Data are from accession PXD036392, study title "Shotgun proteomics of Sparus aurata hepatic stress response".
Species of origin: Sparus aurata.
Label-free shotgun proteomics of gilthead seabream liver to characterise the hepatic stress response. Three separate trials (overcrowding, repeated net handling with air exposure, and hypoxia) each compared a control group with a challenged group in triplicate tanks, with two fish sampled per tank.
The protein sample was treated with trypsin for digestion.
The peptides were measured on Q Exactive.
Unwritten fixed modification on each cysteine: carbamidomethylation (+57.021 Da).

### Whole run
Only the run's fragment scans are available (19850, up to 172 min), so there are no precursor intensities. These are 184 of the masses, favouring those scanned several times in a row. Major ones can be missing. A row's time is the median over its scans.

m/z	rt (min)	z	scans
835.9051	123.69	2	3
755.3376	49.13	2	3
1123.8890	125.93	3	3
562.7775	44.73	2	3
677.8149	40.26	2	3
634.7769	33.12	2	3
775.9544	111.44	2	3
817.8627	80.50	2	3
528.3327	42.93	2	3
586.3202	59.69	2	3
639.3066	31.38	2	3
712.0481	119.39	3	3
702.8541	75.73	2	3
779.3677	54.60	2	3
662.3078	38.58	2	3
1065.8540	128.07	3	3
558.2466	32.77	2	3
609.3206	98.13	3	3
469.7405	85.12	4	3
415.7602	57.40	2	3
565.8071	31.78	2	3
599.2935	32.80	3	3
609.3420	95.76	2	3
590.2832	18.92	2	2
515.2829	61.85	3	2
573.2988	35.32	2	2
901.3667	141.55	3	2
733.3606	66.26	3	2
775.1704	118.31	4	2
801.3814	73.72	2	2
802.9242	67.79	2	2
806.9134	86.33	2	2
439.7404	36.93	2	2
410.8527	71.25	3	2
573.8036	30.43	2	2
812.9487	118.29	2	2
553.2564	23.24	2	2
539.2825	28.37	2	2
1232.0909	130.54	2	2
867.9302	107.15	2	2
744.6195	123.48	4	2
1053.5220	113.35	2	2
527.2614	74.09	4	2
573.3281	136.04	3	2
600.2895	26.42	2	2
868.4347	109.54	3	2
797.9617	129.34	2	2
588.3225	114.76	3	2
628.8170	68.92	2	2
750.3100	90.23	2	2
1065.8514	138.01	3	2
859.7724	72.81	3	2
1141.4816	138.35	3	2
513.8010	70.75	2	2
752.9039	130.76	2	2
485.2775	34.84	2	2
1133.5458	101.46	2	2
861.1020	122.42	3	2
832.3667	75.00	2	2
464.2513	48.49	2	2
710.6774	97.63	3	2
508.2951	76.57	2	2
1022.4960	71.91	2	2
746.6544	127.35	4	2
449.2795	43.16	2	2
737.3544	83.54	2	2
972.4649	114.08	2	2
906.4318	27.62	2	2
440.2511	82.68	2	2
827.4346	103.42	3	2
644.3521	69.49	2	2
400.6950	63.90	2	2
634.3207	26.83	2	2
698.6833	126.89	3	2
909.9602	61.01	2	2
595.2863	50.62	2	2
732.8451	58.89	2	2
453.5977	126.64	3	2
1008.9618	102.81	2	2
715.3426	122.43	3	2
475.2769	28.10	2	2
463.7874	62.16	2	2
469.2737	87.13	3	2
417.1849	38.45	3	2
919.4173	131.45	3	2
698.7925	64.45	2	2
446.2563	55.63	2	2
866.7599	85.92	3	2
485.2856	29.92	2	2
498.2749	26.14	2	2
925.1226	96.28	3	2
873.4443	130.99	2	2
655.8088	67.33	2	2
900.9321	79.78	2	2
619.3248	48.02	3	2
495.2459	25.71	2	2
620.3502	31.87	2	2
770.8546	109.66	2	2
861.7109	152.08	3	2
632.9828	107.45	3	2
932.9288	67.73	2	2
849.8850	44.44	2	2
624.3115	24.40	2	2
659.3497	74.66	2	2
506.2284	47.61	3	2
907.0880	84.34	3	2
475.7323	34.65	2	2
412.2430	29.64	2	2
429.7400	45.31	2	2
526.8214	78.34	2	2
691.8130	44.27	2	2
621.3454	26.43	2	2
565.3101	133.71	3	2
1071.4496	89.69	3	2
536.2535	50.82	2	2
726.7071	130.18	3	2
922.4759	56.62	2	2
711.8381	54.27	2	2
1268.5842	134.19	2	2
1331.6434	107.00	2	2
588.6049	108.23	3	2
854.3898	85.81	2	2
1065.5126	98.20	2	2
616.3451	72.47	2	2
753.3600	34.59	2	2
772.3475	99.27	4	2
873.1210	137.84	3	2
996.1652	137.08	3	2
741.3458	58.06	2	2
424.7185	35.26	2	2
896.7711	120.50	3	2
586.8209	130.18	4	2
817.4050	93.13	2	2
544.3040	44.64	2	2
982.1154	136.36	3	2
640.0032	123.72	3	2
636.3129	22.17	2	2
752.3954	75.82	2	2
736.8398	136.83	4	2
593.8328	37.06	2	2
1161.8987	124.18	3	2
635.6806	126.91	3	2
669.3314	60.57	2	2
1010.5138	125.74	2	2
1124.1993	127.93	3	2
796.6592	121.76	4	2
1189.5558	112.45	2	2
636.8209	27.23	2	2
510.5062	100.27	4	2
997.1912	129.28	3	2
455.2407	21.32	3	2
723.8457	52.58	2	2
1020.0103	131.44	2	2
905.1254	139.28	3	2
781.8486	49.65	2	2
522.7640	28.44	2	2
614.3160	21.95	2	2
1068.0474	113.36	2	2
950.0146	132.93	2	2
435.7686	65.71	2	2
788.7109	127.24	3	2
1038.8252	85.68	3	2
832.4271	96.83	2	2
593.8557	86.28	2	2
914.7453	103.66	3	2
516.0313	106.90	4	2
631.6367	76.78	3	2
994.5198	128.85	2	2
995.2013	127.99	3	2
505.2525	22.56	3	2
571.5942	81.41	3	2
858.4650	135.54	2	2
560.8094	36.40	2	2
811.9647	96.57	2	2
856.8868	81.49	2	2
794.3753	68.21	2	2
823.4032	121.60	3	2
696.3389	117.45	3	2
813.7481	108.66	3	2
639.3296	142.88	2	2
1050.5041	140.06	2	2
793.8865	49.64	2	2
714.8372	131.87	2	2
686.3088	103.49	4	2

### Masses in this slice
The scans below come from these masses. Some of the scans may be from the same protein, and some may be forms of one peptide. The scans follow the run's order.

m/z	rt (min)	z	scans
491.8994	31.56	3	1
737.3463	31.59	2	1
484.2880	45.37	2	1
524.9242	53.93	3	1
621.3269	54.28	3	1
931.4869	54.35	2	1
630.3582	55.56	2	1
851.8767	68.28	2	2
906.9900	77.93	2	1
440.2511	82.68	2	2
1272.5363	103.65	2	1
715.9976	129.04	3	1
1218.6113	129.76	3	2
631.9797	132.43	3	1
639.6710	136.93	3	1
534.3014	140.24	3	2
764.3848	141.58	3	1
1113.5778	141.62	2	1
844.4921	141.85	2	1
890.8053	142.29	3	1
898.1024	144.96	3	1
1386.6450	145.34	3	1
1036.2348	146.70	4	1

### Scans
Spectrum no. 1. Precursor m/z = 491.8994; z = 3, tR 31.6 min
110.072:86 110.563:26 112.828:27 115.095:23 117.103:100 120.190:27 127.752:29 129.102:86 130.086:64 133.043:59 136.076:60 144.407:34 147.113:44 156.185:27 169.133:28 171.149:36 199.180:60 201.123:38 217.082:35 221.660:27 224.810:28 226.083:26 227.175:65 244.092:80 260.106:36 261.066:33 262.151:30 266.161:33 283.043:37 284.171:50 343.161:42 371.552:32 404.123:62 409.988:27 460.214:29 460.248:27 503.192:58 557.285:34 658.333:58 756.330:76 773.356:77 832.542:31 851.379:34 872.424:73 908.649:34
Peptide call: VCNEVVDTCLHK
Probability correct: 0.99
Other possibilities: none
Fragment assignments: 110.072 (imm(H)), 129.102 (y1-H2O), 130.086 (y1-NH3), 133.043 (imm(C(cam))), 147.113 (y1), 260.106 (b2), 266.161 (y2-H2O), 284.171 (y2), 343.161 (int. NEV), 404.123 (int. CNE), 503.192 (b4), 557.285 (y4), 658.333 (y5), 756.330 (y6-NH3), 773.356 (y6), 872.424 (y7)

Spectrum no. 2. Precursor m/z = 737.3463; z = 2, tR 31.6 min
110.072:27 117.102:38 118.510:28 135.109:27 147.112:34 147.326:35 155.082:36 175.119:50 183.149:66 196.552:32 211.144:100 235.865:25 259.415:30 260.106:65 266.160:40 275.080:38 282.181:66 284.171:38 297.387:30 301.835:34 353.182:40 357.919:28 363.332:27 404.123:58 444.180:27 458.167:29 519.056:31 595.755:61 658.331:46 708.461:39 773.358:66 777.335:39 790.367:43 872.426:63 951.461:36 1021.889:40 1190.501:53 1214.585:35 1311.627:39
The same neutral mass as scan 1, at another charge and at about the same time. The peaks in common include that scan's b2, y1, y2, y5, y6 and y7.
Peptide call: VCNEVVDTCLHK
Probability correct: 0.99
Other possibilities: none
Fragment assignments: 110.072 (imm(H)), 147.112 (y1), 260.106 (b2), 266.160 (y2-H2O), 284.171 (y2), 404.123 (int. CNE), 658.331 (y5), 773.358 (y6), 872.426 (y7), 1214.585 (y10)

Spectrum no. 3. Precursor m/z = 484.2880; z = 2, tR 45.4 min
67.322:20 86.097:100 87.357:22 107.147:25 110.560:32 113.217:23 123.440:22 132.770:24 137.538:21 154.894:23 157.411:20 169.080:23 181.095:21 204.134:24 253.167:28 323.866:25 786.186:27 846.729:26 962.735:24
Peptide call: THKLGNLGK
Probability correct: 0.60
Other possibilities: none
Fragment assignments: 86.097 (imm(L/I)), 204.134 (y2)

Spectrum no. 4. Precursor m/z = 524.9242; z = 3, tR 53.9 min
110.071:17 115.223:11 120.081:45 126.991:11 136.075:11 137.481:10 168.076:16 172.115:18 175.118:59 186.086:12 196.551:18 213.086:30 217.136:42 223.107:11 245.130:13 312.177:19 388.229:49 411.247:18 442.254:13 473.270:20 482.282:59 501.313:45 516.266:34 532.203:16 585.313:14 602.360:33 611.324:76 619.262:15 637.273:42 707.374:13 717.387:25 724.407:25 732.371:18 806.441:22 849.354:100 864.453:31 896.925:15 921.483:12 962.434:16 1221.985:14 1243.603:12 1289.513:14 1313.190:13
Peptide call: DRFMSPDIEAVHR
Probability correct: 0.99
Other possibilities: none
Fragment assignments: 110.071 (imm(H)), 120.081 (imm(F)), 175.118 (y1), 213.086 (int. PD), 312.177 (y2), 411.247 (y3), 482.282 (y4), 611.324 (y5), 619.262 (b5-H2O), 637.273 (b5), 724.407 (y6), 849.354 (b7), 962.434 (b8)
Likely co-fragmented peptide: QGFDTLAAAR/2 at m/z 525.27, with 186.086 (b2), 388.229 (y4), 501.313 (y5), 602.360 (y6), 717.387 (y7), 864.453 (y8)

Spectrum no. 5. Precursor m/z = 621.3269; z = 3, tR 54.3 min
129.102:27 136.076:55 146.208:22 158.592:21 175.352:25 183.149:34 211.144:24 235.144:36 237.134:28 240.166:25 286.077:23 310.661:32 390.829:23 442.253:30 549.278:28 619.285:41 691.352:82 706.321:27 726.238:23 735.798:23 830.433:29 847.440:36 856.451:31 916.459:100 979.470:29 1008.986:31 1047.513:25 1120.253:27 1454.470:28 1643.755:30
Peptide call: HVSPAGAAVGVPLTEEEAK
Probability correct: 0.90
Other possibilities: none
Fragment assignments: 129.102 (y1-H2O), 237.134 (b2), 310.661 (b7^2), 549.278 (b6), 691.352 (b8), 706.321 (y6), 847.440 (b10), 916.459 (y8)

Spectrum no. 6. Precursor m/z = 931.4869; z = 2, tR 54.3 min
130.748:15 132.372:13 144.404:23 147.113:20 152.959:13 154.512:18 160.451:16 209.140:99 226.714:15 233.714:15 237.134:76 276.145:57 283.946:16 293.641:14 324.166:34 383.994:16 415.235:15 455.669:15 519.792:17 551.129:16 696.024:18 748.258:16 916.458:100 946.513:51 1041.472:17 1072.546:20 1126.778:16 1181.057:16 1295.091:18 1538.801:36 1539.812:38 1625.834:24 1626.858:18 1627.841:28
Peptide call: HVSPAGAAVGVPLTEEEAK
Probability correct: 0.90
Other possibilities: none
Fragment assignments: 147.113 (y1), 209.140 (a2), 237.134 (b2), 324.166 (b3), 916.458 (y8), 946.513 (b11), 1072.546 (y10), 1538.801 (y16), 1539.812 (y16+i), 1625.834 (y17)

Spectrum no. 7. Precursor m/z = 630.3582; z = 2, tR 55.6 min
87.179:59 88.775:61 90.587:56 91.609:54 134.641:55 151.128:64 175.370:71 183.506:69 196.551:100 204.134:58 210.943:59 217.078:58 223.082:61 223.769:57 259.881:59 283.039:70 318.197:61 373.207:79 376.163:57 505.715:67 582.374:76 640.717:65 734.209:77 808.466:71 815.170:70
Peptide call: RLGALAPEFTGK
Probability correct: 0.90
Other possibilities: none
Fragment assignments: 204.134 (y2), 582.374 (b6), 808.466 (b8)

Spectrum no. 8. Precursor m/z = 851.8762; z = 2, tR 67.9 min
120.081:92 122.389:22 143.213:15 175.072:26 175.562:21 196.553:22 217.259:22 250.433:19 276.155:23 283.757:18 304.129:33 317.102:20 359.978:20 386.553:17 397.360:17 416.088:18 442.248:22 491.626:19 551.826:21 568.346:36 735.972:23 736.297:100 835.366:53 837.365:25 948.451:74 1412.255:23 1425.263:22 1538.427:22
Peptide call: SSFSSCVLVSEEDEK
Probability correct: 0.90
Other possibilities: none
Fragment assignments: 120.081 (imm(F)), 175.072 (b2), 276.155 (y2), 304.129 (b3-H2O), 736.297 (y6), 835.366 (y7), 948.451 (y8)

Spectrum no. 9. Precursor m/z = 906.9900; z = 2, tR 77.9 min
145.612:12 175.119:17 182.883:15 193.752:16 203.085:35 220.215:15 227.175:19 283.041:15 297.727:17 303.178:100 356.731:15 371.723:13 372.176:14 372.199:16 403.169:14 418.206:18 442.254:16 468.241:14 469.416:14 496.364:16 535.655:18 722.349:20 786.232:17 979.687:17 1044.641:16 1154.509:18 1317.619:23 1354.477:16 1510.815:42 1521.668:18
Peptide call: ILIRPIYSNPPMN[Deamidated]GAR
Probability correct: 0.75
Other possibilities: none
Fragment assignments: 175.119 (y1), 227.175 (b2), 303.178 (y3), 418.206 (y4), 496.364 (b4), 1317.619 (y12), 1510.815 (b13)

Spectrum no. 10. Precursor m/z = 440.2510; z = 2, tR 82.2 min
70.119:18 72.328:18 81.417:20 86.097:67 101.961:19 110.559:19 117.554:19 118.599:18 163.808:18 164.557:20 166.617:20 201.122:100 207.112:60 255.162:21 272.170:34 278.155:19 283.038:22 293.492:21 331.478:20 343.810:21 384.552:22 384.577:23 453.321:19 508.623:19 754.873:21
Peptide call: no peptide assigned

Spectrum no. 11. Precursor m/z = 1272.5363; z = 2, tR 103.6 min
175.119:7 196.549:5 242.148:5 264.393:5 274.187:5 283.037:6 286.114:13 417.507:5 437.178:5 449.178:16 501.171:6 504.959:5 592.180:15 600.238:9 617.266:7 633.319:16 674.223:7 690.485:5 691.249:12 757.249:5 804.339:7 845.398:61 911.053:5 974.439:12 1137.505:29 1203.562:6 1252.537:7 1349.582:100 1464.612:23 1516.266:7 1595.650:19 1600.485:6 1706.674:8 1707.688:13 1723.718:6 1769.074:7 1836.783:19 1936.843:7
Peptide call: NGNYCVLQMDPDYEPDETEVR
Probability correct: 0.99
Other possibilities: none
Fragment assignments: 175.119 (y1), 242.148 (int. LQ), 274.187 (y2), 286.114 (b3), 449.178 (b4), 592.180 (b5-NH3), 633.319 (y5), 691.249 (b6-NH3), 804.339 (b7-NH3), 845.398 (y7), 974.439 (y8), 1137.505 (y9), 1252.537 (y10), 1349.582 (y11), 1464.612 (y12), 1595.650 (y13), 1706.674 (y14-NH3), 1707.688 (y14-NH3+i), 1723.718 (y14), 1836.783 (y15)

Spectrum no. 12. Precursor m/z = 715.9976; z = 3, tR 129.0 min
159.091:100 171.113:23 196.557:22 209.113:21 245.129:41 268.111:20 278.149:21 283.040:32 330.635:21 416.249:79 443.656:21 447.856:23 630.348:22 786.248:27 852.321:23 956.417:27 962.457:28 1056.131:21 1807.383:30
Peptide call: MSSFGDFIAVSDVCDVPTAK
Probability correct: 0.60
Other possibilities: none
Fragment assignments: 416.249 (y4), 630.348 (y6), 956.417 (b9)

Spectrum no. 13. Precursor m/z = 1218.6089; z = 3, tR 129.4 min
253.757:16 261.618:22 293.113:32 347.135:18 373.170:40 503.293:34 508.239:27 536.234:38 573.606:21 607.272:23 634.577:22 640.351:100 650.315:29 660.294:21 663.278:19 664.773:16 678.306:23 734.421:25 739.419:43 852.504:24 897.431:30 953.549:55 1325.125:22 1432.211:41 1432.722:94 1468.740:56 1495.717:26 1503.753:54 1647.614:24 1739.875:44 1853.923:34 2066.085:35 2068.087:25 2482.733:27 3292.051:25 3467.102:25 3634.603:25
Peptide call: SGVEYIAAPAGSAADEVVINACNEQAITLVHTNLR
Probability correct: 0.90
Other possibilities: none
Fragment assignments: 373.170 (b4), 503.293 (y4), 508.239 (a5), 536.234 (b5), 640.351 (y5), 739.419 (y6), 852.504 (y7), 953.549 (y8), 1432.211 (y27^2), 1432.722 (y27^2+i), 1739.875 (y15), 1853.923 (y16), 2066.085 (y18)

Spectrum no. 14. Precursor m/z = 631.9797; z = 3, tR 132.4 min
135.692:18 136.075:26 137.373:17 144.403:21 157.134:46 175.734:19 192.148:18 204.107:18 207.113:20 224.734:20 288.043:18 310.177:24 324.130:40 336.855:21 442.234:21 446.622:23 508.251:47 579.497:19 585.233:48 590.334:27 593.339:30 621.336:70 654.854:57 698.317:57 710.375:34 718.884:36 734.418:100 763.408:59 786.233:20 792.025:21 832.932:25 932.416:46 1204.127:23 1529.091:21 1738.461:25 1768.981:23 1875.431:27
Peptide call: AIADHILPMSFLDCYK
Probability correct: 0.90
Other possibilities: none
Fragment assignments: 136.075 (imm(Y)), 157.134 (a2), 310.177 (y2), 324.130 (int. ADH), 508.251 (b5), 585.233 (y4), 593.339 (a6), 621.336 (b6), 698.317 (y5), 734.418 (b7), 932.416 (y7)

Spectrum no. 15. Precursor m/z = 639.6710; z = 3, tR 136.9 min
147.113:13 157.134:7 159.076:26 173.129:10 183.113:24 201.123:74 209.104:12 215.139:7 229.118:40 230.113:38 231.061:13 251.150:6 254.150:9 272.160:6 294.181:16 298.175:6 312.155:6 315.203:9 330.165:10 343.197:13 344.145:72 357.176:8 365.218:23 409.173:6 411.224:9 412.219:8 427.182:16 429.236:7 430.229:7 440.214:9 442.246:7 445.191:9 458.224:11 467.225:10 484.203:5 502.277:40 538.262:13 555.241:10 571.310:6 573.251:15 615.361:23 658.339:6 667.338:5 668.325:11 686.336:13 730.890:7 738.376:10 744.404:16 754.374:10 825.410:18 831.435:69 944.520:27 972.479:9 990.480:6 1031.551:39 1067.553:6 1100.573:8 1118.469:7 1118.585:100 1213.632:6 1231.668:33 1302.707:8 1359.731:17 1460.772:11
Peptide call: IDDLTGALSSLSELHAFK
Probability correct: 0.99
Other possibilities: none
Fragment assignments: 147.113 (y1), 159.076 (int. TG), 183.113 (y3^2), 201.123 (a2), 209.104 (int. HA), 215.139 (int. LT), 229.118 (b2), 230.113 (int. TGA), 231.061 (int. DD), 251.150 (int. LH), 254.150 (int. LTG-H2O), 272.160 (int. LTG), 294.181 (y2), 312.155 (int. DLT-H2O), 330.165 (int. DLT), 343.197 (int. LTGA), 344.145 (b3), 365.218 (y3), 445.191 (int. DDLT), 467.225 (int. SELH), 502.277 (y4), 615.361 (y5), 658.339 (a7), 668.325 (b7-H2O), 686.336 (b7), 730.890 (y14^2), 744.404 (y6), 831.435 (y7), 944.520 (y8), 1031.551 (y9), 1100.573 (y10-H2O), 1118.585 (y10), 1231.668 (y11), 1302.707 (y12), 1359.731 (y13), 1460.772 (y14)

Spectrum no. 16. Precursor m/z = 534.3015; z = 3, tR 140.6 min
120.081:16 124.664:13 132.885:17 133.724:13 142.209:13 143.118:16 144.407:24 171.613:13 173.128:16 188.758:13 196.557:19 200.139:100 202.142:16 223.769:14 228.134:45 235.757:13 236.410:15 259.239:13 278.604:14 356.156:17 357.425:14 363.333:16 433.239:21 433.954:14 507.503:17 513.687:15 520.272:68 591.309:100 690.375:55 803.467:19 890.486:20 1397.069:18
Peptide call: NLVDVGLSLVASGGTAK
Probability correct: 0.90
Other possibilities: none
Fragment assignments: 200.139 (a2), 228.134 (b2), 433.239 (y5), 520.272 (y6), 591.309 (y7), 690.375 (y8), 803.467 (y9), 890.486 (y10)

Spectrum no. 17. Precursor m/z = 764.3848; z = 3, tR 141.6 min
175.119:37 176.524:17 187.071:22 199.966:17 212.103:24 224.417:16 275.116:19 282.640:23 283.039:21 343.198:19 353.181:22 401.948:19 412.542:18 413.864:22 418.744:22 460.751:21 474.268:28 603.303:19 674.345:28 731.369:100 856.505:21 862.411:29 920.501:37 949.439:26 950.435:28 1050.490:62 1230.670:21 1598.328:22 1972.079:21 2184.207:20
Peptide call: EGLALINGTQMITSMGAEAVER
Probability correct: 0.90
Other possibilities: none
Fragment assignments: 175.119 (y1), 187.071 (b2), 353.181 (b4-H2O), 474.268 (y4), 603.303 (y5), 674.345 (y6), 731.369 (y7), 862.411 (y8), 949.439 (y9), 950.435 (y9+i), 1050.490 (y10)

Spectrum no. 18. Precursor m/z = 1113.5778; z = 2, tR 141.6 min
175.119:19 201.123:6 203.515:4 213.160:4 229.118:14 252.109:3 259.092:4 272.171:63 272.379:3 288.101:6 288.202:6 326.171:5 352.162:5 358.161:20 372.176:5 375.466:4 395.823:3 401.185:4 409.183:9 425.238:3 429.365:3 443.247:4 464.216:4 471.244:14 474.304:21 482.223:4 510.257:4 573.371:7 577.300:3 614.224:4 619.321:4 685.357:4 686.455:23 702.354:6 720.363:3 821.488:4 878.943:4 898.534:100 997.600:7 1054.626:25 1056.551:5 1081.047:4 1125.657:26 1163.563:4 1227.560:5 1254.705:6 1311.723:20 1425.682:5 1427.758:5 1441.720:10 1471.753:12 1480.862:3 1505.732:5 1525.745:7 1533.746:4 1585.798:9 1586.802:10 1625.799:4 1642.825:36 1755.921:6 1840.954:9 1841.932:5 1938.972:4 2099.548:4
Peptide call: VEELLGNCGEAGVPDLVSVLR
Probability correct: 0.99
Other possibilities: none
Fragment assignments: 175.119 (y1), 201.123 (a2), 213.160 (int. LV), 229.118 (b2), 259.092 (int. EE), 288.202 (y2), 326.171 (int. PDL), 358.161 (b3), 372.176 (int. EEL), 425.238 (int. VPDL), 443.247 (a4), 471.244 (b4), 474.304 (y4), 573.371 (y5), 686.455 (y6), 898.534 (y8), 997.600 (y9), 1054.626 (y10), 1125.657 (y11), 1254.705 (y12), 1311.723 (y13), 1425.682 (b14), 1471.753 (y14), 1585.798 (y15), 1586.802 (y15+i), 1625.799 (y16-NH3), 1642.825 (y16), 1755.921 (y17)

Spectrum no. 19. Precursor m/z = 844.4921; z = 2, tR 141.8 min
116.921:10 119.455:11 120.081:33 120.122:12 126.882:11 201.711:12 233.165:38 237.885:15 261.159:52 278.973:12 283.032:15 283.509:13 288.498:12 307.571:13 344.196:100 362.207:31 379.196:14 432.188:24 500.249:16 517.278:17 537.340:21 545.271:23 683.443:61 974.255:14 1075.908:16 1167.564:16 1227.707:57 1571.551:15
Peptide call: IFTVPGYNIPVLNIK
Probability correct: 0.90
Other possibilities: none
Fragment assignments: 120.081 (imm(F)), 233.165 (a2), 261.159 (b2), 344.196 (b3-H2O), 362.207 (b3), 432.188 (int. PGYN), 537.340 (int. PVLNI), 545.271 (int. PGYNI), 683.443 (y6), 1227.707 (y11)

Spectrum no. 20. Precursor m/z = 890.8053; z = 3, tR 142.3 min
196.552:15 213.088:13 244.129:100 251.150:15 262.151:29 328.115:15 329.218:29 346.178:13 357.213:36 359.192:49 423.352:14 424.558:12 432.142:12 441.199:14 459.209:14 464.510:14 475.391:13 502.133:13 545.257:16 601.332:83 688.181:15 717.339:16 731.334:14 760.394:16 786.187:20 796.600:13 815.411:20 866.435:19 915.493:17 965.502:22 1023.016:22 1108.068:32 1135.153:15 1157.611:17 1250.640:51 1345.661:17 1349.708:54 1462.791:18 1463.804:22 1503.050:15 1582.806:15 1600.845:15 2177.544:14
Peptide call: TAALVGISTAADHIVTSFNSLPIESR
Probability correct: 0.90
Other possibilities: none
Fragment assignments: 244.129 (b3), 251.150 (int. HI), 262.151 (y2), 329.218 (a4), 357.213 (b4), 359.192 (int. GIST), 601.332 (y5), 915.493 (y8), 1023.016 (y19^2), 1108.068 (y21^2), 1157.611 (y22^2), 1250.640 (y11), 1349.708 (y12), 1462.791 (y13), 1463.804 (y13+i)

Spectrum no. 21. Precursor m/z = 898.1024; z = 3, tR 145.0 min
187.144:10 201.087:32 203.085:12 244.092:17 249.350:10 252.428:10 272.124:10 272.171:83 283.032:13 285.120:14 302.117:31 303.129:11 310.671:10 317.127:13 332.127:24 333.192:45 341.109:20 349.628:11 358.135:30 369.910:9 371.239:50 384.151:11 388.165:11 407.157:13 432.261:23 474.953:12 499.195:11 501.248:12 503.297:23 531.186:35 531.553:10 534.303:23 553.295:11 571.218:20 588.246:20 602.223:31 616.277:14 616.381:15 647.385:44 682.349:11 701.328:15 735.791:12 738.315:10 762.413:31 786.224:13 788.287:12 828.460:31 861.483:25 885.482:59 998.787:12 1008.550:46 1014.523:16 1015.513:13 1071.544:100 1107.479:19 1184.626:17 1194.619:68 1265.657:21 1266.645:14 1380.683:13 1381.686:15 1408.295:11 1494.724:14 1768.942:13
Peptide call: AEMANAIDQYVSNTIGEGPDLAVWK
Probability correct: 0.99
Other possibilities: none
Fragment assignments: 201.087 (b2), 244.092 (int. GEG), 285.120 (int. SNT-H2O), 303.129 (int. SNT), 317.127 (int. MAN), 332.127 (b3), 333.192 (y2), 388.165 (int. MANA), 407.157 (int. DQY), 432.261 (y3), 499.195 (b5-H2O), 503.297 (y4), 571.218 (b6-NH3), 588.246 (b6), 616.381 (y5), 701.328 (b7), 828.460 (y7), 885.482 (y8), 1014.523 (y9), 1071.544 (y10), 1107.479 (b10), 1184.626 (y11)

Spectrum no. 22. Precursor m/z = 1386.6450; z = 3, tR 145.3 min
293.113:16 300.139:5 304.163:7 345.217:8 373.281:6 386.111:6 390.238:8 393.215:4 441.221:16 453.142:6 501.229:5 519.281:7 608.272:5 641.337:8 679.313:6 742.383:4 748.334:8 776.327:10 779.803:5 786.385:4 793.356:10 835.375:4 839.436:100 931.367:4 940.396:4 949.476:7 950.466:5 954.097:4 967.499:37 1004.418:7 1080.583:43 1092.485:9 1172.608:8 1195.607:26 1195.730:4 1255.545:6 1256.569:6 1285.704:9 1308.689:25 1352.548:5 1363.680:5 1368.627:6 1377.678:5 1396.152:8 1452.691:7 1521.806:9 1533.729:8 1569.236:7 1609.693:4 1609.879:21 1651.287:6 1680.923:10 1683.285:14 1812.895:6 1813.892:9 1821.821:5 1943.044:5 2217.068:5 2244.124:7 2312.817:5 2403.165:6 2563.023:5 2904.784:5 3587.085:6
Peptide call: LLYECNPMAYIMEQAGGMATTGSM[Oxidation]NVLDIQPTSIHER
Probability correct: 0.70
Other possibilities: LLYECNPMAYIMEQAGGM[Oxidation]ATTGSMNVLDIQPTSIHER (0.20); LLYECNPMAYIM[Oxidation]EQAGGMATTGSMNVLDIQPTSIHER (0.10)
Localization is not certain.
Fragment assignments (best match): 293.113 (int. YE), 300.139 (int. PMA), 304.163 (y2), 390.238 (b3), 441.221 (y3), 453.142 (int. YEC), 519.281 (b4), 641.337 (y5), 679.313 (b5), 742.383 (y6), 776.327 (b6-NH3), 793.356 (b6), 839.436 (y7), 949.476 (y8-H2O), 950.466 (y8-NH3), 967.499 (y8), 1004.418 (b8-NH3), 1080.583 (y9), 1092.485 (b9), 1195.607 (y10), 1255.545 (b10), 1308.689 (y11), 1368.627 (b11), 1521.806 (y13), 1533.729 (y28^2), 1569.236 (y29^2), 1651.287 (y31-CH4SO^2), 1683.285 (y31^2), 1812.895 (y16), 1813.892 (y16+i), 2217.068 (y20)

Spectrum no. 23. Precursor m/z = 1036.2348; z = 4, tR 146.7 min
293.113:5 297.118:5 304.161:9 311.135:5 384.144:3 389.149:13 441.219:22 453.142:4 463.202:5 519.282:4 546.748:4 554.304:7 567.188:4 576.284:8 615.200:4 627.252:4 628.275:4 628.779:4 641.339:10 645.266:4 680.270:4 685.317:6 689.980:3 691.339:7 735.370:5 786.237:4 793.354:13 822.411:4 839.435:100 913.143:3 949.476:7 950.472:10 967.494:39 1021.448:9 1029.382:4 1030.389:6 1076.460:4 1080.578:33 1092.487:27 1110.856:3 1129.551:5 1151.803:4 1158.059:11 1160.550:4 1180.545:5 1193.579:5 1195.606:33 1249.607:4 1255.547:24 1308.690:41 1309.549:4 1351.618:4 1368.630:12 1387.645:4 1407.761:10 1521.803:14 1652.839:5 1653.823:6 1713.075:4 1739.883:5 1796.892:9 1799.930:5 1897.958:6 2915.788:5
Peptide call: LLYECNPMAYIMEQAGGMATTGSMNVLDIQPTSIHER
Probability correct: 0.99
Other possibilities: none
Fragment assignments: 293.113 (int. YE), 304.161 (y2), 389.149 (int. MEQ), 441.219 (y3), 453.142 (int. YEC), 463.202 (int. PMAY), 519.282 (b4), 554.304 (y4), 567.188 (int. YECN), 576.284 (int. PMAYI), 641.339 (y5), 793.354 (b6), 822.411 (y7-NH3), 839.435 (y7), 949.476 (y17^2), 950.472 (y8-NH3), 967.494 (y8), 1021.448 (b8), 1080.578 (y9), 1092.487 (b9), 1129.551 (y21^2), 1158.059 (y22^2), 1193.579 (y23^2), 1195.606 (y10), 1255.547 (b10), 1308.690 (y11), 1368.630 (b11), 1387.645 (y26^2), 1407.761 (y12), 1521.803 (y13), 1652.839 (y14), 1739.883 (y15), 1796.892 (y16), 1897.958 (y17)

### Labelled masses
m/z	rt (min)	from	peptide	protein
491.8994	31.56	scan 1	VCNEVVDTCLHK	a variant or close relative of ppm1bb
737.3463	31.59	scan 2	VCNEVVDTCLHK	a variant or close relative of ppm1bb
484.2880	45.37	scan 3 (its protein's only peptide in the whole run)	THKLGNLGK (uncertain)	ZNF536, if the peptide is right (rests on one peptide)
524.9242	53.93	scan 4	DRFMSPDIEAVHR	HAL
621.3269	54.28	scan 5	HVSPAGAAVGVPLTEEEAK	ATIC
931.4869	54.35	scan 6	HVSPAGAAVGVPLTEEEAK	ATIC
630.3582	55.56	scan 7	RLGALAPEFTGK	erp27
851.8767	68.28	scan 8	SSFSSCVLVSEEDEK	fbp1b
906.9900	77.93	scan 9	ILIRPIYSNPPMN[Deamidated]GAR (uncertain)	GOT2, if the peptide is right
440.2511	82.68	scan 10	not assigned	-
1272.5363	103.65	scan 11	NGNYCVLQMDPDYEPDETEVR	ATIC
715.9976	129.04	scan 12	MSSFGDFIAVSDVCDVPTAK (uncertain)	ATIC, if the peptide is right
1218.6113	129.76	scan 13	SGVEYIAAPAGSAADEVVINACNEQAITLVHTNLR	ATIC
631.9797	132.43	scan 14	AIADHILPMSFLDCYK	pdcd4a
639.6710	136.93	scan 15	IDDLTGALSSLSELHAFK	Alpha-2 globin (Q19LH2)
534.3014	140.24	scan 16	NLVDVGLSLVASGGTAK	ATIC
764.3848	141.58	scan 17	EGLALINGTQMITSMGAEAVER	HAL
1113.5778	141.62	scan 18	VEELLGNCGEAGVPDLVSVLR	ppm1bb
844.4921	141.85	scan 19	IFTVPGYNIPVLNIK	APOB
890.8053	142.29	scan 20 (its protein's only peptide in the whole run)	TAALVGISTAADHIVTSFNSLPIESR	ABHD10 (rests on one peptide)
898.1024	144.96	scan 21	AEMANAIDQYVSNTIGEGPDLAVWK	ATIC
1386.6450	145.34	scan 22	LLYECNPMAYIMEQAGGMATTGSM[Oxidation]NVLDIQPTSIHER (site uncertain)	fbp1b
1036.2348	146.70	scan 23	LLYECNPMAYIMEQAGGMATTGSMNVLDIQPTSIHER	fbp1b

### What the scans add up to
- Scans 1, 2 and 18: 2 peptides of Protein phosphatase 1B (ppm1bb, A0A671YVI7) or of its close relatives.
- Scans 4 and 17: 2 peptides of Histidine ammonia-lyase (HAL, A0A671U271). These scans cover residues 331-352 and 623-635 of its 684 residues.
- Scans 5, 6, 11, 13, 16 and 21: 5 peptides of Bifunctional purine biosynthesis protein ATIC (ATIC, A0A671WYC6). These scans cover residues 23-39, 267-285, 359-379, 484-508 and 553-587 of its 591 residues. Scan 12 may belong here too.
- Scans 8, 22 and 23: 2 peptides of Fructose-1,6-bisphosphatase 1 (fbp1b, A0A671VE97). These scans cover residues 88-102 and 278-314 of its 337 residues.